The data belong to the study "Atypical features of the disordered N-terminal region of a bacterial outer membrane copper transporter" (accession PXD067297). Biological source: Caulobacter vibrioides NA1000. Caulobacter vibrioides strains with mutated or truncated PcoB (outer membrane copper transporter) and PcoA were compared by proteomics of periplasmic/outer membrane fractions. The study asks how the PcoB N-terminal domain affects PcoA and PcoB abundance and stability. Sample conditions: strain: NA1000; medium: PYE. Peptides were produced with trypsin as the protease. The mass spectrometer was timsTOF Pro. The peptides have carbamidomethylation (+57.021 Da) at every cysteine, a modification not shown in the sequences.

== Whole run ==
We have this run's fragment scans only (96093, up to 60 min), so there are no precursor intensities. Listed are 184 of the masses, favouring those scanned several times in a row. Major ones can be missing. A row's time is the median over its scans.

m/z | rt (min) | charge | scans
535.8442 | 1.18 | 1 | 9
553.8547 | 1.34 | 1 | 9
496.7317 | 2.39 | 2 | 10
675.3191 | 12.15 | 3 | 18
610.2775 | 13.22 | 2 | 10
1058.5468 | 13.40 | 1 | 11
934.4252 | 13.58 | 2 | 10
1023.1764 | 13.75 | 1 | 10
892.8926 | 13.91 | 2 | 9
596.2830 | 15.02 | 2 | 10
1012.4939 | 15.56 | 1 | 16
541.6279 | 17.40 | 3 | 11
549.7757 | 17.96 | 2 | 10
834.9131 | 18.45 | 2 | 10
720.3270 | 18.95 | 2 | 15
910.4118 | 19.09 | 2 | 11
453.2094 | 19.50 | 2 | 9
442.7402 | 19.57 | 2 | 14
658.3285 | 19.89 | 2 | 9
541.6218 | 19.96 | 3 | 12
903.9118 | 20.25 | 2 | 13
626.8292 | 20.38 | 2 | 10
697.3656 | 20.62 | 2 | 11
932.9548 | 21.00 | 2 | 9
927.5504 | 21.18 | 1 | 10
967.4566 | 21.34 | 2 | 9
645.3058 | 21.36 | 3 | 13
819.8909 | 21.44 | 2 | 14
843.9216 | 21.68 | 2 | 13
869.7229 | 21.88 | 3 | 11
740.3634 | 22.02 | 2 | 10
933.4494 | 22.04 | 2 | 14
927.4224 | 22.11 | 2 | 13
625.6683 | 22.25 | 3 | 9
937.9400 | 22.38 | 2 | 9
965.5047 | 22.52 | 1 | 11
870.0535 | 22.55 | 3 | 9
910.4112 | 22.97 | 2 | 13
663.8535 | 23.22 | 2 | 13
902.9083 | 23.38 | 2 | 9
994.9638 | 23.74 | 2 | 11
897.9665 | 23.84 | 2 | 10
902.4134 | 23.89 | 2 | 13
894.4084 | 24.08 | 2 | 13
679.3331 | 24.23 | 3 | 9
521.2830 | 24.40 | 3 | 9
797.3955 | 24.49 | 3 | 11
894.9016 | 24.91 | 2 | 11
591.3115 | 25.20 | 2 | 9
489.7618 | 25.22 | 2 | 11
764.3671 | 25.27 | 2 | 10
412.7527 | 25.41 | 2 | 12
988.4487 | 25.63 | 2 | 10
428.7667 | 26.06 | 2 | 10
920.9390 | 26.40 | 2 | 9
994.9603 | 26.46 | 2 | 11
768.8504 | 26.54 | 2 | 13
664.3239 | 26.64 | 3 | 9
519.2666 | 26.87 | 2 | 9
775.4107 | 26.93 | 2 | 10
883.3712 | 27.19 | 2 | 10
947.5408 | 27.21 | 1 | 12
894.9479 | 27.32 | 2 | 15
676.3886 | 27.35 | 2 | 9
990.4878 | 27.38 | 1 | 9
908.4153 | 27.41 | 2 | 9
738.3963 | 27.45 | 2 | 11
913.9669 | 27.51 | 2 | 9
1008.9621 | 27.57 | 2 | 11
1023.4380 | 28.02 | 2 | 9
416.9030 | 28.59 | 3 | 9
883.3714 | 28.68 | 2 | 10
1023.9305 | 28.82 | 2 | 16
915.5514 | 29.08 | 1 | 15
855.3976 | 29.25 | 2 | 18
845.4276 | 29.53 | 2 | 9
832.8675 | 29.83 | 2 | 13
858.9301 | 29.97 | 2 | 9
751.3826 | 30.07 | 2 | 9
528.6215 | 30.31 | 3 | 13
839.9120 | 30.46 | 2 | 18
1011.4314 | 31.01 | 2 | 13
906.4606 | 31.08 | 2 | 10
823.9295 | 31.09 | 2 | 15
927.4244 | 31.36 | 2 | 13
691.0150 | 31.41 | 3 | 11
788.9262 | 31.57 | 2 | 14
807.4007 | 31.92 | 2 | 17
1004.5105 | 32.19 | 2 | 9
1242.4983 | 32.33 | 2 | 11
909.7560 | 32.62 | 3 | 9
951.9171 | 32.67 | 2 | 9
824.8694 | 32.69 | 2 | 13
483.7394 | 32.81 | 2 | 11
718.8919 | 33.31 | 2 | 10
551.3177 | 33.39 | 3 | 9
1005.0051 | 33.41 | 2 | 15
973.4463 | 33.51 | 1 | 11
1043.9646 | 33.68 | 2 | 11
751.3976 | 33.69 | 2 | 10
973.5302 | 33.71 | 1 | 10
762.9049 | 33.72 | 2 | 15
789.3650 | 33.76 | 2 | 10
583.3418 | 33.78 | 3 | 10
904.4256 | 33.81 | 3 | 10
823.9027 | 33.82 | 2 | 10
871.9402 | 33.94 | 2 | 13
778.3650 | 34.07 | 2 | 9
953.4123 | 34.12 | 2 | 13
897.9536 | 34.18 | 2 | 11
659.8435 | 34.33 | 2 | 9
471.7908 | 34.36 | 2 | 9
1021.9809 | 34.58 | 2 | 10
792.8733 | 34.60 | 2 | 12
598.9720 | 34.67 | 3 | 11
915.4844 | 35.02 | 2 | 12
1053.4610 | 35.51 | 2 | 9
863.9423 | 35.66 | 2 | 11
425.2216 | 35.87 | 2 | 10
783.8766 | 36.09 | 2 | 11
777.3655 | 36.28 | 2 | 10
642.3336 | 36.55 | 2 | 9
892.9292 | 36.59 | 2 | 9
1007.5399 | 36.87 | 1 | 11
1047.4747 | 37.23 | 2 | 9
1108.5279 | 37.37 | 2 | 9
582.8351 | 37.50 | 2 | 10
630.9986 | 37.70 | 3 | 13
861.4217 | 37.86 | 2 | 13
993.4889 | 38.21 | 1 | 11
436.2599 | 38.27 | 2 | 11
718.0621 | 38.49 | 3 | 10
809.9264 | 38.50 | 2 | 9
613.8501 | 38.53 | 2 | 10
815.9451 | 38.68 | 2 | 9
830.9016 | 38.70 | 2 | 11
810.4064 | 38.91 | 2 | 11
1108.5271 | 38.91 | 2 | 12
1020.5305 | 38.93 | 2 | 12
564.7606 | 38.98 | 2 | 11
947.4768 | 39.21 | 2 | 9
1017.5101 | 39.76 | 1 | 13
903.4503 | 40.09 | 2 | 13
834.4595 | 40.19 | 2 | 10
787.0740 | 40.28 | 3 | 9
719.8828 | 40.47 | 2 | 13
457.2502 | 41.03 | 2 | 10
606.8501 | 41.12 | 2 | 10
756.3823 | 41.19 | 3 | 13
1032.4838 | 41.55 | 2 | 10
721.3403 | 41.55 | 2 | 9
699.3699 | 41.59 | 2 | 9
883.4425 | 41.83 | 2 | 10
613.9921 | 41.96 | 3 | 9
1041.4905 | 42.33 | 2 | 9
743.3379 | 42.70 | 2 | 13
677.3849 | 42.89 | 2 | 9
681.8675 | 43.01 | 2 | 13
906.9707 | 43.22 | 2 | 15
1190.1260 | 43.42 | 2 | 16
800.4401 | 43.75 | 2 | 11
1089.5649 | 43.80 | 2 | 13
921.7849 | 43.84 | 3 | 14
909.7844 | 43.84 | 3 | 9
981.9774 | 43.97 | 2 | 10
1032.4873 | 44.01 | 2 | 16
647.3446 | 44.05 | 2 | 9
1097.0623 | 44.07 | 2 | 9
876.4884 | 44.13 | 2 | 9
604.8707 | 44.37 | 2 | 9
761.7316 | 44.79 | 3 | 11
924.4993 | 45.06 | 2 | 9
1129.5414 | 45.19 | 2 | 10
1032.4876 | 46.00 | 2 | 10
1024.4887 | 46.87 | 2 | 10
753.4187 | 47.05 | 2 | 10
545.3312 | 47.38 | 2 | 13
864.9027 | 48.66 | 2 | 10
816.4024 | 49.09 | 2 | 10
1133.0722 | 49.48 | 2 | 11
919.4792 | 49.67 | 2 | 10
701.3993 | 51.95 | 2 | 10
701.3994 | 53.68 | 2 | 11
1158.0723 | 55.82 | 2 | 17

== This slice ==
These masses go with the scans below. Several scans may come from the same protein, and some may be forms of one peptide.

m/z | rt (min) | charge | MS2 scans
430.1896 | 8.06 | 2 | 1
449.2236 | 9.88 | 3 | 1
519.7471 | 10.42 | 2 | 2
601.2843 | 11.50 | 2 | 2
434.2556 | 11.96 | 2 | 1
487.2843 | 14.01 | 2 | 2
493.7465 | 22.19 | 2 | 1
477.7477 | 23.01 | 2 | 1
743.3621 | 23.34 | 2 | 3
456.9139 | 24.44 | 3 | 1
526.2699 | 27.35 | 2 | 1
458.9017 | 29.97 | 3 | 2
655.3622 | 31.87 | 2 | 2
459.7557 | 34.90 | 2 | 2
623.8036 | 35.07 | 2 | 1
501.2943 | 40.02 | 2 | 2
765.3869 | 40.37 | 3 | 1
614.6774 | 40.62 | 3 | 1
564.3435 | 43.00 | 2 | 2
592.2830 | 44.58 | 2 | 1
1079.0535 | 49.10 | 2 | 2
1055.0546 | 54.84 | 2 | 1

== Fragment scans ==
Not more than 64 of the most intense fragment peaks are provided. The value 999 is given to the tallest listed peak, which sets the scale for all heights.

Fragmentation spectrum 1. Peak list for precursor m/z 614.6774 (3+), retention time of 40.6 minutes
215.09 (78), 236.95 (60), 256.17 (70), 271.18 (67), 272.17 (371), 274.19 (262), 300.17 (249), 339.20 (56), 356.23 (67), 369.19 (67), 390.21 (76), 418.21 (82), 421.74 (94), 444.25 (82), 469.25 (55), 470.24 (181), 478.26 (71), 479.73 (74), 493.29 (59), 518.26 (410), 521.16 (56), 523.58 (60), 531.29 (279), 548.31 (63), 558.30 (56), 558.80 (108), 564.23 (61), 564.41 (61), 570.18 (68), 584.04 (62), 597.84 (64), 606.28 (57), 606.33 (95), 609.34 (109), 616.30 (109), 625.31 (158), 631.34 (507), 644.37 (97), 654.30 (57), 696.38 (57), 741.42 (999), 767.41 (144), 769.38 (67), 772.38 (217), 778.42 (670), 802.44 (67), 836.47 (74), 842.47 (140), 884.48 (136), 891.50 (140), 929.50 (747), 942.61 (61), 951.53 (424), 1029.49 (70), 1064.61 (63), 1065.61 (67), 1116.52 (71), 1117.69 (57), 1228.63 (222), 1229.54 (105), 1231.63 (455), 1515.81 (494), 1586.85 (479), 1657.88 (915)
Likeliest peptide: ALAAGVKPENIFIEDVR
Estimated confidence: almost certain
Peak identities: 256.17 is b3 | 274.19 is y2 | 356.23 is internal AGVK | 518.26 is y4 | 597.84 is b12-NH3^2 | 631.34 is y5 | 778.42 is y6 | 891.50 is y7 | 951.53 is b10 | 1064.61 is b11 | 1065.61 is b11 M+1 | 1231.63 is y10 | 1515.81 is y13 | 1586.85 is y14 | 1657.88 is y15

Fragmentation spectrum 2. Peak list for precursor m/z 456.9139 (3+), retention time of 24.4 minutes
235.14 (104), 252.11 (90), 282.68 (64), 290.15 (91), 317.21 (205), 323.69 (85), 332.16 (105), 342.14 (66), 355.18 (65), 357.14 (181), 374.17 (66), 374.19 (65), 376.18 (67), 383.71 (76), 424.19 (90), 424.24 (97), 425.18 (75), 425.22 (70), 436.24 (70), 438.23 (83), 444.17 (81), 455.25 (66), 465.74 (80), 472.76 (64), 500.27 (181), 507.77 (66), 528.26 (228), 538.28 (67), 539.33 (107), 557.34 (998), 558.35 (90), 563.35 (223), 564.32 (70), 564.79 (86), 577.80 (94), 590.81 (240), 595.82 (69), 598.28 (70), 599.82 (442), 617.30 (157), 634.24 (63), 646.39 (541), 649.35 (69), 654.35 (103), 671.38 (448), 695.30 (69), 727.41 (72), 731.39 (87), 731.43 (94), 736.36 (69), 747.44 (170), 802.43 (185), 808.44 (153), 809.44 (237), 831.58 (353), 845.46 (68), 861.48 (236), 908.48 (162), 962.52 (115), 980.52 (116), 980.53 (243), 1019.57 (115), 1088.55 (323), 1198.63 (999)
Likeliest peptide: AVAFATHNPTLAR
Estimated confidence: highly likely
Peak identities: 290.15 is internal AFA | 424.19 is internal ATHN | 455.25 is y8^2 | 539.33 is y5-H2O | 557.34 is y5 | 590.81 is y11-H2O^2 | 599.82 is y11^2 | 649.35 is y12^2 | 654.35 is y6-NH3 | 671.38 is y6 | 808.44 is y7 | 962.52 is y9-H2O | 980.53 is y9 | 1198.63 is y11

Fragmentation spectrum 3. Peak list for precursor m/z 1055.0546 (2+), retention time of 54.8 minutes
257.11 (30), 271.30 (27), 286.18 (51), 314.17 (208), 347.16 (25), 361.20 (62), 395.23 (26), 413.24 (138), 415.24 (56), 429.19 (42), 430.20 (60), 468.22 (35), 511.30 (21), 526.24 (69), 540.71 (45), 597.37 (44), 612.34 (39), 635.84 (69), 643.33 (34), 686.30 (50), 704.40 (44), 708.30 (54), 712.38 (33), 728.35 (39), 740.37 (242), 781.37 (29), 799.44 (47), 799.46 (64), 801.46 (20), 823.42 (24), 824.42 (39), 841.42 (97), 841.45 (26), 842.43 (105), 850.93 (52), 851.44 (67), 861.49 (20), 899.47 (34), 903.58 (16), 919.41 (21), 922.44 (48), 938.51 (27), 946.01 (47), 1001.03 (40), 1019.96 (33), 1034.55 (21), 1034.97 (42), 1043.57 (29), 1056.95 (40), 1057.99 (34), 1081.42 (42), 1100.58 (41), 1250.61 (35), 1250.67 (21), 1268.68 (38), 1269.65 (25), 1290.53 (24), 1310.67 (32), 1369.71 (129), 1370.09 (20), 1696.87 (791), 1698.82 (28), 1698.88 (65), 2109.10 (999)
Likeliest peptide: AEIVPTETPAGPFPLEVWR
Estimated confidence: highly likely
Peak identities: 286.18 is a3 | 314.17 is b3 | 361.20 is y2 | 395.23 is b4-H2O | 413.24 is b4 | 429.19 is internal PTET | 712.38 is a7 | 740.37 is b7 | 799.44 is y6 | 823.42 is b8-H2O | 841.42 is b8 | 842.43 is b8 M+1 | 946.01 is y17-H2O^2 | 1043.57 is y8 | 1100.58 is y9 | 1250.67 is y11-H2O | 1268.68 is y11 | 1310.67 is b13 | 1369.71 is y12 | 1696.87 is y15 | 2109.10 is prec

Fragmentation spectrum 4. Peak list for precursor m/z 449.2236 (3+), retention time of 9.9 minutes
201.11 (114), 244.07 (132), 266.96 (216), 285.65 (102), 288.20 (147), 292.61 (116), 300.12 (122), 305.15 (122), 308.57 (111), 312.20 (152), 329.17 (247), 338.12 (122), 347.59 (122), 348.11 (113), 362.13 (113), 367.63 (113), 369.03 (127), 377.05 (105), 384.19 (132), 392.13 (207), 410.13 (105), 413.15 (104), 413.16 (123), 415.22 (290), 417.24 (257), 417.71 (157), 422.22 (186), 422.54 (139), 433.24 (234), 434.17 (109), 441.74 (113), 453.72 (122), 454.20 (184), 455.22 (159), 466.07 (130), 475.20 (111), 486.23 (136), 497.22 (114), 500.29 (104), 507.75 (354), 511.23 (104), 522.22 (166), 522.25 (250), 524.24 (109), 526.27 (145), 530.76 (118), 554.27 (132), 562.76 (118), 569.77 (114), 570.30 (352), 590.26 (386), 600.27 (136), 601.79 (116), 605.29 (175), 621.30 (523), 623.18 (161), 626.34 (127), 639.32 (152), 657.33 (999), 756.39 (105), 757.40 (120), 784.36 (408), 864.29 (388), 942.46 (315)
Likeliest peptide: KM(+15.99)GADAVSHGATGK
Estimated confidence: highly likely
Peak identities: 285.65 is y6^2 | 329.17 is y7^2 | 433.24 is y5 | 562.76 is b12-H2O^2 | 570.30 is y6 | 590.26 is b6 | 600.27 is b13^2 | 639.32 is y7-H2O | 657.33 is y7 | 756.39 is y8 | 942.46 is y10

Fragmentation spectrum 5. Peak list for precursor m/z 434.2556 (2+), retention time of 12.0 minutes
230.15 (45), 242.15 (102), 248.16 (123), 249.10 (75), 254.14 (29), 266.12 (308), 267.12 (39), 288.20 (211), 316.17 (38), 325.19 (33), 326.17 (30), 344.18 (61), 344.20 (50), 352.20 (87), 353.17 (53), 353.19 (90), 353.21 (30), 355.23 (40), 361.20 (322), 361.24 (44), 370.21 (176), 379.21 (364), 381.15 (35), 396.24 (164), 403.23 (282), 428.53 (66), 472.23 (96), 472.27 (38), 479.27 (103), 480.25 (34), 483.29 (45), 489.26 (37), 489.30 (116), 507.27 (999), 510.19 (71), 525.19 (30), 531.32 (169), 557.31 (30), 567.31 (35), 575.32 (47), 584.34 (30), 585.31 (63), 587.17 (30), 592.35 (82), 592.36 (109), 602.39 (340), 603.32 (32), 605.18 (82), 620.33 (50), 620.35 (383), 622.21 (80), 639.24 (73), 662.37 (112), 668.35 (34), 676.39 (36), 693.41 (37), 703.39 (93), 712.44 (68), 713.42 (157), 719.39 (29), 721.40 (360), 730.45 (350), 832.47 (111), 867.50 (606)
Likeliest peptide: HQIQITK
Estimated confidence: almost certain
Peak identities: 230.15 is y2-H2O | 242.15 is internal QI | 248.16 is y2 | 249.10 is b2-NH3 | 254.14 is b4^2 | 266.12 is b2 | 352.20 is b6-H2O^2 | 355.23 is internal IQI | 361.20 is b6^2 | 361.24 is y3 | 370.21 is internal QIQ | 379.21 is b3 | 472.27 is y4-NH3 | 479.27 is a4 | 483.29 is internal QIQI | 489.26 is b4-H2O | 489.30 is y4 | 507.27 is b4 | 592.35 is a5 | 602.39 is y5 | 603.32 is b5-NH3 | 620.35 is b5 | 703.39 is b6-H2O | 712.44 is y6-H2O | 713.42 is y6-NH3 | 721.40 is b6 | 730.45 is y6 | 867.50 is prec
Probable second peptide in the scan: NHEEEMKDLR (3+, m/z 434.20): 288.20 is y2 | 381.15 is b3 | 403.23 is y3 | 510.19 is b4 | 531.32 is y4 | 639.24 is b5 | 662.37 is y5

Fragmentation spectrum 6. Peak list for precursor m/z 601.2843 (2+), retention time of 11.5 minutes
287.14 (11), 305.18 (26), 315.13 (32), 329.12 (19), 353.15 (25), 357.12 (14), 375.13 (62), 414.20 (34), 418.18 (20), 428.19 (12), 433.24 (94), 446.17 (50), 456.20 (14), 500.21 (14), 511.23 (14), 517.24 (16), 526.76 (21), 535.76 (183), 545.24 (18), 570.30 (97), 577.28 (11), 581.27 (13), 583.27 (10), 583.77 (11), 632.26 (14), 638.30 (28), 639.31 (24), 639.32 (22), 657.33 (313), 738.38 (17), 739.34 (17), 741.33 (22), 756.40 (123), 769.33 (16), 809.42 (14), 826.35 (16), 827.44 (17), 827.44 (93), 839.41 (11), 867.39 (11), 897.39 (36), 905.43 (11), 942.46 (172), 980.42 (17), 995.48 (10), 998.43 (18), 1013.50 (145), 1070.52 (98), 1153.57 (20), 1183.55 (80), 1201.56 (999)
Against scan 4, the neutral mass is about 144.09 Da lighter. Shared peaks include scan 4's y5, y6, y7, y8 and y10. Moved by the same mass: that scan's b6 to 446.17 (b5 here).
Likeliest peptide: MGADAVSHGATGK
Estimated confidence: almost certain
Peak identities: 287.14 is internal GATG | 305.18 is y3 | 315.13 is internal GADA | 357.12 is b4-H2O | 375.13 is b4 | 418.18 is a5 | 433.24 is y5 | 446.17 is b5 | 526.76 is y12-H2O^2 | 535.76 is y12^2 | 545.24 is b6 | 570.30 is y6 | 639.32 is y7-H2O | 657.33 is y7 | 738.38 is y8-H2O | 741.33 is a8 | 756.40 is y8 | 769.33 is b8 | 809.42 is y9-H2O | 826.35 is b9 | 827.44 is y9 | 897.39 is b10 | 942.46 is y10 | 980.42 is b11-H2O | 995.48 is y11-H2O | 998.43 is b11 | 1013.50 is y11 | 1070.52 is y12 | 1201.56 is prec

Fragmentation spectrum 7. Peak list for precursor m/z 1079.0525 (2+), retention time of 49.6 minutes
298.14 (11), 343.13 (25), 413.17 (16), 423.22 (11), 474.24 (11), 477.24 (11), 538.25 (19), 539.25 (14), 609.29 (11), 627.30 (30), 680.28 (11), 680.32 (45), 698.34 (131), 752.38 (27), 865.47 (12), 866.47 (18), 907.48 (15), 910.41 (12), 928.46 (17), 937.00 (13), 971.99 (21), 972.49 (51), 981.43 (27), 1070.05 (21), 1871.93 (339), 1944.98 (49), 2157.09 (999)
Likeliest peptide: TIAPEDAPDAPTIITIDFEK
Estimated confidence: almost certain
Peak identities: 298.14 is internal APE | 413.17 is internal APED | 423.22 is y3 | 477.24 is internal TIDF | 538.25 is y4 | 609.29 is b6-H2O | 627.30 is b6 | 680.32 is b7-H2O | 698.34 is b7 | 752.38 is y6 | 865.47 is y7 | 910.41 is b9 | 971.99 is y18^2 | 981.43 is b10 | 1070.05 is prec-H2O^2 | 1871.93 is y17 | 2157.09 is prec

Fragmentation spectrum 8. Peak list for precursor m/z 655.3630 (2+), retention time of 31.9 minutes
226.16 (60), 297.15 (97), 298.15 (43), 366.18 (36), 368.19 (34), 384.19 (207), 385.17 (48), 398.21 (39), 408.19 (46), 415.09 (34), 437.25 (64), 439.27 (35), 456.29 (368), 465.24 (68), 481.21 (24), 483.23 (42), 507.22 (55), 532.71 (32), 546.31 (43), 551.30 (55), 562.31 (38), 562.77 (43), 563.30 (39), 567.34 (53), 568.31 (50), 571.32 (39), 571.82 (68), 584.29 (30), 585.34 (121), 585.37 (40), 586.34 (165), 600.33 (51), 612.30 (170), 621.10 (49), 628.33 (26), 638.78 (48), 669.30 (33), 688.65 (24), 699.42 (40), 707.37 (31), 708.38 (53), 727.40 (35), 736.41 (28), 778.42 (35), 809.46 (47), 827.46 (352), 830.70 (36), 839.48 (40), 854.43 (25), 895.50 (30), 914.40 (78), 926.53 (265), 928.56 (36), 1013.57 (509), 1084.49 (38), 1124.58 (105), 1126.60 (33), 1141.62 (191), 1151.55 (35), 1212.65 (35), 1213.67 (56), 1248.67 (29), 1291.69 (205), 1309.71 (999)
Likeliest peptide: PAQSVELEPLAR
Estimated confidence: almost certain
Peak identities: 297.15 is b3 | 366.18 is b4-H2O | 384.19 is b4 | 439.27 is y4-NH3 | 456.29 is y4 | 465.24 is b5-H2O | 562.31 is y10-H2O^2 | 568.31 is y5-NH3 | 571.32 is y10^2 | 585.34 is y5 | 612.30 is b6 | 707.37 is b7-H2O | 809.46 is y7-H2O | 827.46 is y7 | 854.43 is b8 | 926.53 is y8 | 1013.57 is y9 | 1124.58 is y10-NH3 | 1141.62 is y10 | 1212.65 is y11 | 1309.71 is prec

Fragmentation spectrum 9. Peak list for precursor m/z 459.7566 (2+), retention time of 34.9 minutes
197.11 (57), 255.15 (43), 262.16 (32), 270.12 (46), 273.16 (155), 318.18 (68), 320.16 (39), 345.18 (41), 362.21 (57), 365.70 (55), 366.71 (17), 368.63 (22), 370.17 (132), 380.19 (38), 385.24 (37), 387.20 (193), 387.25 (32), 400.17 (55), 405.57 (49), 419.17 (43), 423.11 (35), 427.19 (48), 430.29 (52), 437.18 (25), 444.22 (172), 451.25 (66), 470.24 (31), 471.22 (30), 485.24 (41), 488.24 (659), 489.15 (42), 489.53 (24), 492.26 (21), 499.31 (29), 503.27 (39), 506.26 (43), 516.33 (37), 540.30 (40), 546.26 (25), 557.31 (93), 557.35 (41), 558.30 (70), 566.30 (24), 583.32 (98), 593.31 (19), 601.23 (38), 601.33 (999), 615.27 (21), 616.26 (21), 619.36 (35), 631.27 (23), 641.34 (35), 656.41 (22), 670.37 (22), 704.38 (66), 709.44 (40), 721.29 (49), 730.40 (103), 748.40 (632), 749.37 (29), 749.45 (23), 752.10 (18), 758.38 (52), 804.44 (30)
Likeliest peptide: GLFLTPDR
Estimated confidence: almost certain
Peak identities: 318.18 is b3 | 362.21 is internal FLT | 365.70 is y6-H2O^2 | 370.17 is y3-NH3 | 387.20 is y3 | 451.25 is prec-NH3^2 | 470.24 is y4-H2O | 471.22 is y4-NH3 | 488.24 is y4 | 583.32 is y5-H2O | 601.33 is y5 | 730.40 is y6-H2O | 748.40 is y6

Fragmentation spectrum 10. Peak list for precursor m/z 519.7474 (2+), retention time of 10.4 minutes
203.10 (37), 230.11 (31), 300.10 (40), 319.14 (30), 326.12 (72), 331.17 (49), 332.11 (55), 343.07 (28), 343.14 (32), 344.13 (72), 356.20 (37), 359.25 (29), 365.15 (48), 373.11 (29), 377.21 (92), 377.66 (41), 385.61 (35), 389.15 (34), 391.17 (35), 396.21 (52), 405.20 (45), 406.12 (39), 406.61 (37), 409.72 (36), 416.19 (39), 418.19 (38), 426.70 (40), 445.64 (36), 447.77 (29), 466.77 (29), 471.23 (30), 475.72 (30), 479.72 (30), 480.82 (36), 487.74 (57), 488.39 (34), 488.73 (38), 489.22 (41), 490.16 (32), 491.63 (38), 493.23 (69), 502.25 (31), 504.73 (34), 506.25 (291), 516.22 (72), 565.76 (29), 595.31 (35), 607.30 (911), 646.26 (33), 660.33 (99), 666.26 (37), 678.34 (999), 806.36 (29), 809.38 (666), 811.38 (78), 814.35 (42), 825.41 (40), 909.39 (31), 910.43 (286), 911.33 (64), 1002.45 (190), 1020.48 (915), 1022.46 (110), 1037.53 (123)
Likeliest peptide: QTMATETTR
Estimated confidence: almost certain
Peak identities: 230.11 is b2 | 343.14 is b3-H2O | 344.13 is b3-NH3 | 377.21 is y3 | 405.20 is y7^2 | 506.25 is y4 | 516.22 is b5-NH3 | 607.30 is y5 | 660.33 is y6-H2O | 678.34 is y6 | 809.38 is y7 | 910.43 is y8

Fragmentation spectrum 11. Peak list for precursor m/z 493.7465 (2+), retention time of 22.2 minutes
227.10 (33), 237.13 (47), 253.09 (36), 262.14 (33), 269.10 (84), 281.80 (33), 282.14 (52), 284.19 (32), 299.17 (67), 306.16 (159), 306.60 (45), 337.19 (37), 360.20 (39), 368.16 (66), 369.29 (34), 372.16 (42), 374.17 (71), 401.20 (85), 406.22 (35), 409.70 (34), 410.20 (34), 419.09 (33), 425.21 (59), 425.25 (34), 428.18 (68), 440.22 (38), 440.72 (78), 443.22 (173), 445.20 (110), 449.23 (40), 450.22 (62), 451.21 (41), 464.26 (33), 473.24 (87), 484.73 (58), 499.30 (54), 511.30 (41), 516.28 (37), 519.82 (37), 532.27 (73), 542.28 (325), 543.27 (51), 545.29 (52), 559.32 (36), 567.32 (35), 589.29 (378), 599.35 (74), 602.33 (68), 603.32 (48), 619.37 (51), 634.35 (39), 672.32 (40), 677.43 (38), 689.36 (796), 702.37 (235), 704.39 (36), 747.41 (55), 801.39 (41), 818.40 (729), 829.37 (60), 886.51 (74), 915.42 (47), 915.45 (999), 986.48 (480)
Likeliest peptide: APEFVHMR
Estimated confidence: almost certain
Peak identities: 237.13 is internal VH | 306.16 is y2 | 374.17 is internal PEF | 401.20 is y6-NH3^2 | 409.70 is y6^2 | 425.21 is y3-H2O | 443.22 is y3 | 445.20 is b4 | 449.23 is y7-H2O^2 | 473.24 is internal PEFV | 484.73 is prec-H2O^2 | 542.28 is y4 | 672.32 is y5-NH3 | 689.36 is y5 | 818.40 is y6 | 915.45 is y7 | 986.48 is prec

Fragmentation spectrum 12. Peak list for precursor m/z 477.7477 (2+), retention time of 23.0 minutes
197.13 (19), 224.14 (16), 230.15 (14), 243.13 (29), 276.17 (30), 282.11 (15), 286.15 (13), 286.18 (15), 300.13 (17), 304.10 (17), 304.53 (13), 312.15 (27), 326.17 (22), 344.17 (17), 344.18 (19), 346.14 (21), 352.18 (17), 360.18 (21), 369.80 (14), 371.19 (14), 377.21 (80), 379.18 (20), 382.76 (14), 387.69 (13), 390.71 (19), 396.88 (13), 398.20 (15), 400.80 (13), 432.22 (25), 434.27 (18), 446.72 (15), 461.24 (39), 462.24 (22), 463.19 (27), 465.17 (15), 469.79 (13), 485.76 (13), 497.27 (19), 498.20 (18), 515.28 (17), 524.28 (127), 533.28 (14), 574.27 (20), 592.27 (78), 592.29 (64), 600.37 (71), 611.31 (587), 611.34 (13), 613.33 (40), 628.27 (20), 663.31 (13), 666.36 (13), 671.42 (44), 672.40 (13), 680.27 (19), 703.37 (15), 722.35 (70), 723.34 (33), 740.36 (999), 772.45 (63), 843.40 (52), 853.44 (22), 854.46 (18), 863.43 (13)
Likeliest peptide: TLESFTTR
Estimated confidence: almost certain
Peak identities: 197.13 is b2-H2O | 276.17 is y2 | 326.17 is b3-H2O | 344.18 is b3 | 377.21 is y3 | 524.28 is y4 | 611.31 is y5 | 722.35 is y6-H2O | 723.34 is y6-NH3 | 740.36 is y6 | 853.44 is y7

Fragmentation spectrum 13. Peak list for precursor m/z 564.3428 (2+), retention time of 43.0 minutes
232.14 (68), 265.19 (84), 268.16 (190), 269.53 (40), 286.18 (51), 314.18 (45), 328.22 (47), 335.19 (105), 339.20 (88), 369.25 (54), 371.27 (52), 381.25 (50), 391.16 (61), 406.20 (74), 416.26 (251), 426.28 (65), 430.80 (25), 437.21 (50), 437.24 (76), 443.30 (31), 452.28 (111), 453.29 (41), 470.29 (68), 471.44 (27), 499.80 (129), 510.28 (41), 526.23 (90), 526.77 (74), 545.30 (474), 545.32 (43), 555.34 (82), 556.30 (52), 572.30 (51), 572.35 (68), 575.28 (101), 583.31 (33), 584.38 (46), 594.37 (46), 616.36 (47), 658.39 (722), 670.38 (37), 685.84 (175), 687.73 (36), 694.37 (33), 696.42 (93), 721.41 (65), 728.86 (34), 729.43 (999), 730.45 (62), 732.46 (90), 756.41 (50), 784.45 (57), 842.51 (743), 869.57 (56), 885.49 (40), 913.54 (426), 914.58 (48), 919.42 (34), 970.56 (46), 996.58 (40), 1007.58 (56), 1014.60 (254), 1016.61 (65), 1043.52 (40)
Likeliest peptide: LTALALEALGR
Estimated confidence: almost certain
Peak identities: 232.14 is y2 | 268.16 is b3-H2O | 286.18 is b3 | 369.25 is internal ALAL | 381.25 is b4-H2O | 416.26 is y4 | 452.28 is b5-H2O | 470.29 is b5 | 545.30 is y5 | 555.34 is prec-H2O^2 | 658.39 is y6 | 729.43 is y7 | 842.51 is y8 | 913.54 is y9 | 996.58 is y10-H2O | 1014.60 is y10

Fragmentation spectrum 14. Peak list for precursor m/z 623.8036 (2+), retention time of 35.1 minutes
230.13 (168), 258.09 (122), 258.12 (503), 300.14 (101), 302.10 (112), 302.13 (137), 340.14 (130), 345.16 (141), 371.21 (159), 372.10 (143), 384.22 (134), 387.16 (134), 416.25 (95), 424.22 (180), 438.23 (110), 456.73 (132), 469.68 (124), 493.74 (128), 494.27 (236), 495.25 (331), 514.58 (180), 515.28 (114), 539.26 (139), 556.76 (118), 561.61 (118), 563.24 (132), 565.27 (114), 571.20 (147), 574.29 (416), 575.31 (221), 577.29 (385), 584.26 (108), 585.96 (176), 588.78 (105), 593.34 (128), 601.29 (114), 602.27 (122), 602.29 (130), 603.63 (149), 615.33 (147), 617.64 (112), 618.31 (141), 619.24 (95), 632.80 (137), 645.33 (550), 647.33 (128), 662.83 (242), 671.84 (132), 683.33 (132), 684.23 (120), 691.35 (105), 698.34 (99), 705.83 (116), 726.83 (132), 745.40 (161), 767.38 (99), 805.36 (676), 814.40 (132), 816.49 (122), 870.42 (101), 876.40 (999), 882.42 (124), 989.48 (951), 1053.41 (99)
Likeliest peptide: AWLACAIGNDR
Estimated confidence: almost certain
Peak identities: 230.13 is a2 | 258.12 is b2 | 345.16 is internal LAC | 371.21 is b3 | 387.16 is y3-NH3 | 495.25 is y9^2 | 574.29 is y5 | 584.26 is b5-H2O | 602.27 is b5 | 645.33 is y6 | 805.36 is y7 | 876.40 is y8 | 989.48 is y9

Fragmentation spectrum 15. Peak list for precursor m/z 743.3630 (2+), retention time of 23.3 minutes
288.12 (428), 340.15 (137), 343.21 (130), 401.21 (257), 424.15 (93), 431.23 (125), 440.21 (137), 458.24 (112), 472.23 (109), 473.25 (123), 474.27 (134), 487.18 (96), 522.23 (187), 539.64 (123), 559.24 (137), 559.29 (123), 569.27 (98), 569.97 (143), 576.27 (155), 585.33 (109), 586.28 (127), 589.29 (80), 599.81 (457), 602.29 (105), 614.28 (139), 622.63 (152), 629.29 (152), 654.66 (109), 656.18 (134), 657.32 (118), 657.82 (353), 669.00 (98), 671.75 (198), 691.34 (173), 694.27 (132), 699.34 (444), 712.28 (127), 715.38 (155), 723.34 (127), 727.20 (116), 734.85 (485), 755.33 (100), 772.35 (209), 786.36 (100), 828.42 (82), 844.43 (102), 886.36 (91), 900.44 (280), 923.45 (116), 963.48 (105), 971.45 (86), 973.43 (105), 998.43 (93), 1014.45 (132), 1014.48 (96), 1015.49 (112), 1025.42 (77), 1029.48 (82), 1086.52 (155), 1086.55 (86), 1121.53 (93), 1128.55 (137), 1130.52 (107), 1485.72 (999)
Likeliest peptide: TADLGQGEEIEPAR
Estimated confidence: almost certain
Peak identities: 288.12 is b3 | 343.21 is y3 | 401.21 is b4 | 440.21 is b5-H2O | 585.33 is y5 | 586.28 is b6 | 599.81 is y11^2 | 657.32 is y12^2 | 734.85 is prec-NH3^2 | 755.33 is b8-NH3 | 772.35 is b8 | 900.44 is y8 | 1014.48 is b10 | 1015.49 is b10 M+1 | 1485.72 is prec

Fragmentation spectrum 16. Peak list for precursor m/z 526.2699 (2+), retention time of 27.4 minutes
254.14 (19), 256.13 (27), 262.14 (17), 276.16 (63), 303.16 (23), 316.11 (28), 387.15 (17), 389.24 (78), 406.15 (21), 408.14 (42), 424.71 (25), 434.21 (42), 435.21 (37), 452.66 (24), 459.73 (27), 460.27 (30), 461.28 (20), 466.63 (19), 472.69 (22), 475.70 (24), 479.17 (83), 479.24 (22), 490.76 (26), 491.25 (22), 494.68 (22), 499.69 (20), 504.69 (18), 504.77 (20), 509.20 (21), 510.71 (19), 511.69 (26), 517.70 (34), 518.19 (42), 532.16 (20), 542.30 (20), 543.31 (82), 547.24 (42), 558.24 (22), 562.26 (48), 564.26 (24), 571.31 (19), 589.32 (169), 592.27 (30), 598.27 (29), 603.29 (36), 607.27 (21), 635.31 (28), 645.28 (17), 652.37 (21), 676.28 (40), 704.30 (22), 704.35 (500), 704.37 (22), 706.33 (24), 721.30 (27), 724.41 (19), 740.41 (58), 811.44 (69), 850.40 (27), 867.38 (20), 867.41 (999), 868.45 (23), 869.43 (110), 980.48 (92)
Likeliest peptide: ALYDEALEK
Estimated confidence: almost certain
Peak identities: 276.16 is y2 | 389.24 is y3 | 408.14 is internal YDE | 434.21 is y7^2 | 460.27 is y4 | 479.17 is internal YDEA | 571.31 is y5-H2O | 589.32 is y5 | 592.27 is b5 | 645.28 is b6-H2O | 704.35 is y6 | 867.41 is y7 | 980.48 is y8

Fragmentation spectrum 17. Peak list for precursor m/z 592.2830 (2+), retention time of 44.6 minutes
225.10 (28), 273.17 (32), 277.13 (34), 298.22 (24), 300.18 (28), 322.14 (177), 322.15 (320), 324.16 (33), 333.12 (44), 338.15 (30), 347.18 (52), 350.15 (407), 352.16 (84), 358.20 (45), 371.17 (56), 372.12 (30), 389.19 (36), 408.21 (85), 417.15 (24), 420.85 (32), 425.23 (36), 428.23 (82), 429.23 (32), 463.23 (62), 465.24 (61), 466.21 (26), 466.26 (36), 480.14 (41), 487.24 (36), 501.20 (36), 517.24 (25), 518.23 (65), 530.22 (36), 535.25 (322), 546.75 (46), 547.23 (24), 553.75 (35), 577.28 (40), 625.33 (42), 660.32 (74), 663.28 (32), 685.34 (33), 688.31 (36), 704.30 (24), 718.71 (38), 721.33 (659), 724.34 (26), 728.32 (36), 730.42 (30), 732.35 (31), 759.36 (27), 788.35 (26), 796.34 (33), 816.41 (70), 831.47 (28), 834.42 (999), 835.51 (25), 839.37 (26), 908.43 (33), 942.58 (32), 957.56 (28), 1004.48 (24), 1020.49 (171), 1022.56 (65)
Likeliest peptide: YWIWQMEK
Estimated confidence: almost certain
Peak identities: 322.15 is a2 | 350.15 is b2 | 389.19 is y3-H2O | 428.23 is internal IWQ | 463.23 is b3 | 517.24 is y4-H2O | 518.23 is y4-NH3 | 535.25 is y4 | 704.30 is y5-NH3 | 721.33 is y5 | 759.36 is b5-H2O | 816.41 is y6-H2O | 834.42 is y6 | 1020.49 is y7

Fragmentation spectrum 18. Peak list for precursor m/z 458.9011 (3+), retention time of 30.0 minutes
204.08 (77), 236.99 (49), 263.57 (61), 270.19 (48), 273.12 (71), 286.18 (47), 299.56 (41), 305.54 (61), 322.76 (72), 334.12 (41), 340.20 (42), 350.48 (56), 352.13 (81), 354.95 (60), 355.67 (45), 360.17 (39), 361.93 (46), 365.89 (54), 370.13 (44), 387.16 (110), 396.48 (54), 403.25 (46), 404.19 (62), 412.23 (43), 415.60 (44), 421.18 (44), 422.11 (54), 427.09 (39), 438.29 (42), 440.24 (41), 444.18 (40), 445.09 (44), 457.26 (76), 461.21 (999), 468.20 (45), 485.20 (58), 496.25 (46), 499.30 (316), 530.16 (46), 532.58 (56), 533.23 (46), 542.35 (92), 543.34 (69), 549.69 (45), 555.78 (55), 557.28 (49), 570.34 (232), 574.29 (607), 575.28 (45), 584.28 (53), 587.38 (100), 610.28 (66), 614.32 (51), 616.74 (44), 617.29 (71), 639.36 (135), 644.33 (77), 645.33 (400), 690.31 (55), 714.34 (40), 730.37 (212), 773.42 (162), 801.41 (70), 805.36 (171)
Compared with scan 14, this peptide measures about 128.09 Da heavier. Recurring here: that scan's y5, y6 and y7. Moved by the same mass: scan 14's b3 to 499.30 (b4 here), b5 to 730.37 (b6 here).
Likeliest peptide: KAWLACAIGNDR
Estimated confidence: almost certain
Peak identities: 273.12 is y2-NH3 | 387.16 is y3-NH3 | 404.19 is y3 | 461.21 is y4 | 499.30 is b4 | 570.34 is b5 | 574.29 is y5 | 645.33 is y6 | 730.37 is b6 | 773.42 is a7 | 801.41 is b7 | 805.36 is y7

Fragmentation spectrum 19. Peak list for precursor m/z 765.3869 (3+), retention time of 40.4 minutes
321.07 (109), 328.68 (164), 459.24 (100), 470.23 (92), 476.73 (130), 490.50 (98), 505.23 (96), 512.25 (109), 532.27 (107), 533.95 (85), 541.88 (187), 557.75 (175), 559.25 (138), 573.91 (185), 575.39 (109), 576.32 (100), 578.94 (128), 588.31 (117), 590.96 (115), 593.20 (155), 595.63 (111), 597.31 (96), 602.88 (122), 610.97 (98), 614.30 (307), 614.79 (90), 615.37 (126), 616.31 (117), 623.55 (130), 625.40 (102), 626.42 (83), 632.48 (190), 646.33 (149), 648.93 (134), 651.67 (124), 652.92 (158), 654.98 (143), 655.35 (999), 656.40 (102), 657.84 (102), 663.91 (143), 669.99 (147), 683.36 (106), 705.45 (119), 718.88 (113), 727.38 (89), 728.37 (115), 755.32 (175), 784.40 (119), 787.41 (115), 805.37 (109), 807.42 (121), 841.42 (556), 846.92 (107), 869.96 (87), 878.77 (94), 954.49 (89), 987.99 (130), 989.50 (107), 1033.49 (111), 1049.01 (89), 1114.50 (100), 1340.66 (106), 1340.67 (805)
Likeliest peptide: RDPTAAEAACALLIGEPPSAQR
Estimated confidence: highly likely
Peak identities: 470.23 is b4 | 557.75 is b11^2 | 614.30 is b12^2 | 655.35 is y6 | 718.88 is b14-NH3^2 | 727.38 is b14^2 | 784.40 is y7 | 841.42 is y8 | 954.49 is y9 | 987.99 is b20-NH3^2 | 1114.50 is b11 | 1340.67 is b13

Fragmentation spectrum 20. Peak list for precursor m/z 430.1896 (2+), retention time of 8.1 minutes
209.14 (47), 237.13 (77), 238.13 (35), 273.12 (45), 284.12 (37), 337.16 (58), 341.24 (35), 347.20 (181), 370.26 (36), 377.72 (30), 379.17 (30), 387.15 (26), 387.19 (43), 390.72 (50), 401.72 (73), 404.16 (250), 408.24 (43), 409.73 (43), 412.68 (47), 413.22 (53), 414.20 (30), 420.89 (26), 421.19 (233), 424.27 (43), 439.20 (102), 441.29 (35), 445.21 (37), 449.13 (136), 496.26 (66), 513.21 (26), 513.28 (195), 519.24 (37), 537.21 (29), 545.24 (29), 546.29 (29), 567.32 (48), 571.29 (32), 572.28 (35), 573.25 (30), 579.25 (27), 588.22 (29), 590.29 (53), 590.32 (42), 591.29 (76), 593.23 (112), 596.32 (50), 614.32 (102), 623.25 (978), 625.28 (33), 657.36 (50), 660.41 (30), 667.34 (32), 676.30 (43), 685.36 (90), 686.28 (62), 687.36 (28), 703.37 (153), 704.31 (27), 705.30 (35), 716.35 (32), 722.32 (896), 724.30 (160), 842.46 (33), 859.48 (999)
Likeliest peptide: HVSDMDR
Estimated confidence: more likely than not
Peak identities: 209.14 is a2 | 237.13 is b2 | 273.12 is y2-NH3 | 404.16 is y3-NH3 | 421.19 is y3 | 439.20 is b4 | 449.13 is internal SDMD | 623.25 is y5 | 704.31 is y6-H2O | 722.32 is y6

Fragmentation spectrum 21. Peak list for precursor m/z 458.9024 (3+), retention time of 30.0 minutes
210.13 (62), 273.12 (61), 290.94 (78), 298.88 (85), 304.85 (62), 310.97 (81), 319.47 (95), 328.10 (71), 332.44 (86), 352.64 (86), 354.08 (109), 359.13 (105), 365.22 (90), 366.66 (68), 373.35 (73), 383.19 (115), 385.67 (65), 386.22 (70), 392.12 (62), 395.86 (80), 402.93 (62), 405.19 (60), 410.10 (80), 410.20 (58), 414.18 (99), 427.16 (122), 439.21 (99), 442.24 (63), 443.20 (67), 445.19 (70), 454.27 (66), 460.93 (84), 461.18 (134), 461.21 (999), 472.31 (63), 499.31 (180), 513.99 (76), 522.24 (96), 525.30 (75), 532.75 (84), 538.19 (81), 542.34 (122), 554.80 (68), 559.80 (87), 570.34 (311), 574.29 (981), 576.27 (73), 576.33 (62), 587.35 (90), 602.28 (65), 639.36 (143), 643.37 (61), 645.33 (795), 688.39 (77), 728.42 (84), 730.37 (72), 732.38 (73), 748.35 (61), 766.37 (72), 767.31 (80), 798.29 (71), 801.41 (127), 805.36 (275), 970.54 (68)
The same precursor as scan 18 and at about the same time. The peaks in common include scan 18's b4, b5, b6, b7, y4, y5, y6 and y7.
Likeliest peptide: KAWLACAIGNDR
Estimated confidence: almost certain
Peak identities: 273.12 is y2-NH3 | 386.22 is b3 | 442.24 is internal AWLA | 443.20 is y4-H2O | 461.21 is y4 | 499.31 is b4 | 542.34 is a5 | 570.34 is b5 | 574.29 is y5 | 645.33 is y6 | 730.37 is b6 | 801.41 is b7 | 805.36 is y7

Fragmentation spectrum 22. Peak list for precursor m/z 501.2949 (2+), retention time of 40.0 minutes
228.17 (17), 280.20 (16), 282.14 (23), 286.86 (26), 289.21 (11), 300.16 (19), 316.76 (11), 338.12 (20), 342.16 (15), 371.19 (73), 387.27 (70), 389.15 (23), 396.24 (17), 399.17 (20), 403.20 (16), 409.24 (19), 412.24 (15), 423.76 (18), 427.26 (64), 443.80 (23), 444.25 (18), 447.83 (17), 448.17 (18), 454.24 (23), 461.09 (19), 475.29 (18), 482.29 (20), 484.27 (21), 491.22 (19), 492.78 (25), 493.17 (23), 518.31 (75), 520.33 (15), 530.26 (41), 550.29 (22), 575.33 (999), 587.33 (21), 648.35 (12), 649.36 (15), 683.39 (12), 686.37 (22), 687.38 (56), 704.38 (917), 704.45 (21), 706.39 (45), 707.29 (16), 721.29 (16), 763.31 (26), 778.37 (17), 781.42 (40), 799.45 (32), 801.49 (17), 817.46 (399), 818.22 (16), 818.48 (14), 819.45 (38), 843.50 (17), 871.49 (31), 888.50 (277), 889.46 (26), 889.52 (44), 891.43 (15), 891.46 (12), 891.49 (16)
Likeliest peptide: LAIEGMVIR
Estimated confidence: almost certain
Peak identities: 280.20 is b3-H2O | 282.14 is internal IEG-H2O | 300.16 is internal IEG | 371.19 is internal AIEG | 387.27 is y3 | 409.24 is y7^2 | 427.26 is b4 | 492.78 is prec-NH3^2 | 518.31 is y4 | 575.33 is y5 | 686.37 is y6-H2O | 704.38 is y6 | 799.45 is y7-H2O | 817.46 is y7 | 888.50 is y8

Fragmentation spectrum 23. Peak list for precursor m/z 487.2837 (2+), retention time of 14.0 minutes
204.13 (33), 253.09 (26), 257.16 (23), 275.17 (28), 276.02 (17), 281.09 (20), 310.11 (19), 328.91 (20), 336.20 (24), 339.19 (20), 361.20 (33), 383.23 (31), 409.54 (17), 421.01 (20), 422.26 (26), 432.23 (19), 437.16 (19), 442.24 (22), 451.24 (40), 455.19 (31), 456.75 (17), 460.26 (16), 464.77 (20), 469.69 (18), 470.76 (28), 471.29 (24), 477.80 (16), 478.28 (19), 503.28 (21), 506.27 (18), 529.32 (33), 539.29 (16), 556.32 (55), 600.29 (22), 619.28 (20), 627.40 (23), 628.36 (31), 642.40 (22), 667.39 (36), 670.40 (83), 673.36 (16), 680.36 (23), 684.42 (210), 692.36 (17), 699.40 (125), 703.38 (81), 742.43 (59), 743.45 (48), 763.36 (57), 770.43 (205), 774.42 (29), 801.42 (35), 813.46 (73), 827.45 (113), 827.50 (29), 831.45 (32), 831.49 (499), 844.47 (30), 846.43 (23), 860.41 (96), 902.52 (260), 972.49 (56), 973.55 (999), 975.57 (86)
Likeliest peptide: AAFGRPVAGK
Estimated confidence: almost certain
Peak identities: 204.13 is y2 | 257.16 is y3-H2O | 275.17 is y3 | 361.20 is internal FGR | 432.23 is internal AFGR | 471.29 is y5 | 478.28 is prec-H2O^2 | 503.28 is b5 | 627.40 is y6 | 667.39 is y7-NH3 | 684.42 is y7 | 699.40 is b7 | 742.43 is a8 | 770.43 is b8 | 827.45 is b9 | 831.49 is y8 | 902.52 is y9 | 973.55 is prec

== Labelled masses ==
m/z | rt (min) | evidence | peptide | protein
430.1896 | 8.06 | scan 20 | HVSDMDR (uncertain) | Acetyltransferase, GNAT family (A0A0H3C7Z7), if the peptide is right
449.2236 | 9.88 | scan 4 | KM(+15.99)GADAVSHGATGK | argG
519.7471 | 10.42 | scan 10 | QTMATETTR | pbpC
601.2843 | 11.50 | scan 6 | MGADAVSHGATGK | argG
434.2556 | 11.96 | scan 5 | HQIQITK | argG
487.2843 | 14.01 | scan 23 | AAFGRPVAGK | pbpC
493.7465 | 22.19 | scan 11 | APEFVHMR | argG
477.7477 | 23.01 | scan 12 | TLESFTTR | Acetyltransferase, GNAT family (A0A0H3C7Z7)
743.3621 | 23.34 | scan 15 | TADLGQGEEIEPAR | argG
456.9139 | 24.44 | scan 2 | AVAFATHNPTLAR | GntR family transcriptional regulator (A0A0H3C4Y8)
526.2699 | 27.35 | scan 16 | ALYDEALEK | Acetyltransferase, GNAT family (A0A0H3C7Z7)
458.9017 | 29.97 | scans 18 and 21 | KAWLACAIGNDR | Acetyltransferase, GNAT family (A0A0H3C7Z7)
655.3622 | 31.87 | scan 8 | PAQSVELEPLAR | Acetyltransferase, GNAT family (A0A0H3C7Z7)
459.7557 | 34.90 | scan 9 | GLFLTPDR | pbpC
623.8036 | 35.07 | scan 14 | AWLACAIGNDR | Acetyltransferase, GNAT family (A0A0H3C7Z7)
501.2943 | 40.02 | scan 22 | LAIEGMVIR | GntR family transcriptional regulator (A0A0H3C4Y8)
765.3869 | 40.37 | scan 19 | RDPTAAEAACALLIGEPPSAQR | GntR family transcriptional regulator (A0A0H3C4Y8)
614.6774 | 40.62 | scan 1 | ALAAGVKPENIFIEDVR | argG
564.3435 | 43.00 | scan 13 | LTALALEALGR | Acetyltransferase, GNAT family (A0A0H3C7Z7)
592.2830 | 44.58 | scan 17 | YWIWQMEK | GntR family transcriptional regulator (A0A0H3C4Y8)
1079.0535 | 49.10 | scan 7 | TIAPEDAPDAPTIITIDFEK | argG
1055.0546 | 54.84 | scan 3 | AEIVPTETPAGPFPLEVWR | Acetyltransferase, GNAT family (A0A0H3C7Z7)

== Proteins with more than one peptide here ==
- Scans 1, 4, 5, 6, 7, 11 and 15: 7 peptides of Argininosuccinate synthase (argG, B8GXL9). These scans cover residues 38-51, 54-70, 113-126, 168-174 and 205-232 of its 408 residues.
- Scans 2, 17, 19 and 22: 4 peptides of GntR family transcriptional regulator (CCNA_00928, A0A0H3C4Y8). These scans cover residues 65-73, 148-160, 172-179 and 202-223 of its 224 residues.
- Scans 3, 8, 12, 13, 14, 16, 18 and 21: 7 peptides of Acetyltransferase, GNAT family (CCNA_00859, A0A0H3C7Z7). These scans cover residues 25-33, 91-101, 136-147, 170-177, 238-249 and 264-282 of its 295 residues. Scan 20 may belong here too.
- Scans 9, 10 and 23: 3 peptides of Multimodular transpeptidase-transglycosylase PbpC (pbpC, A0A0H3CES2). These scans cover residues 213-220, 388-396 and 608-617 of its 733 residues.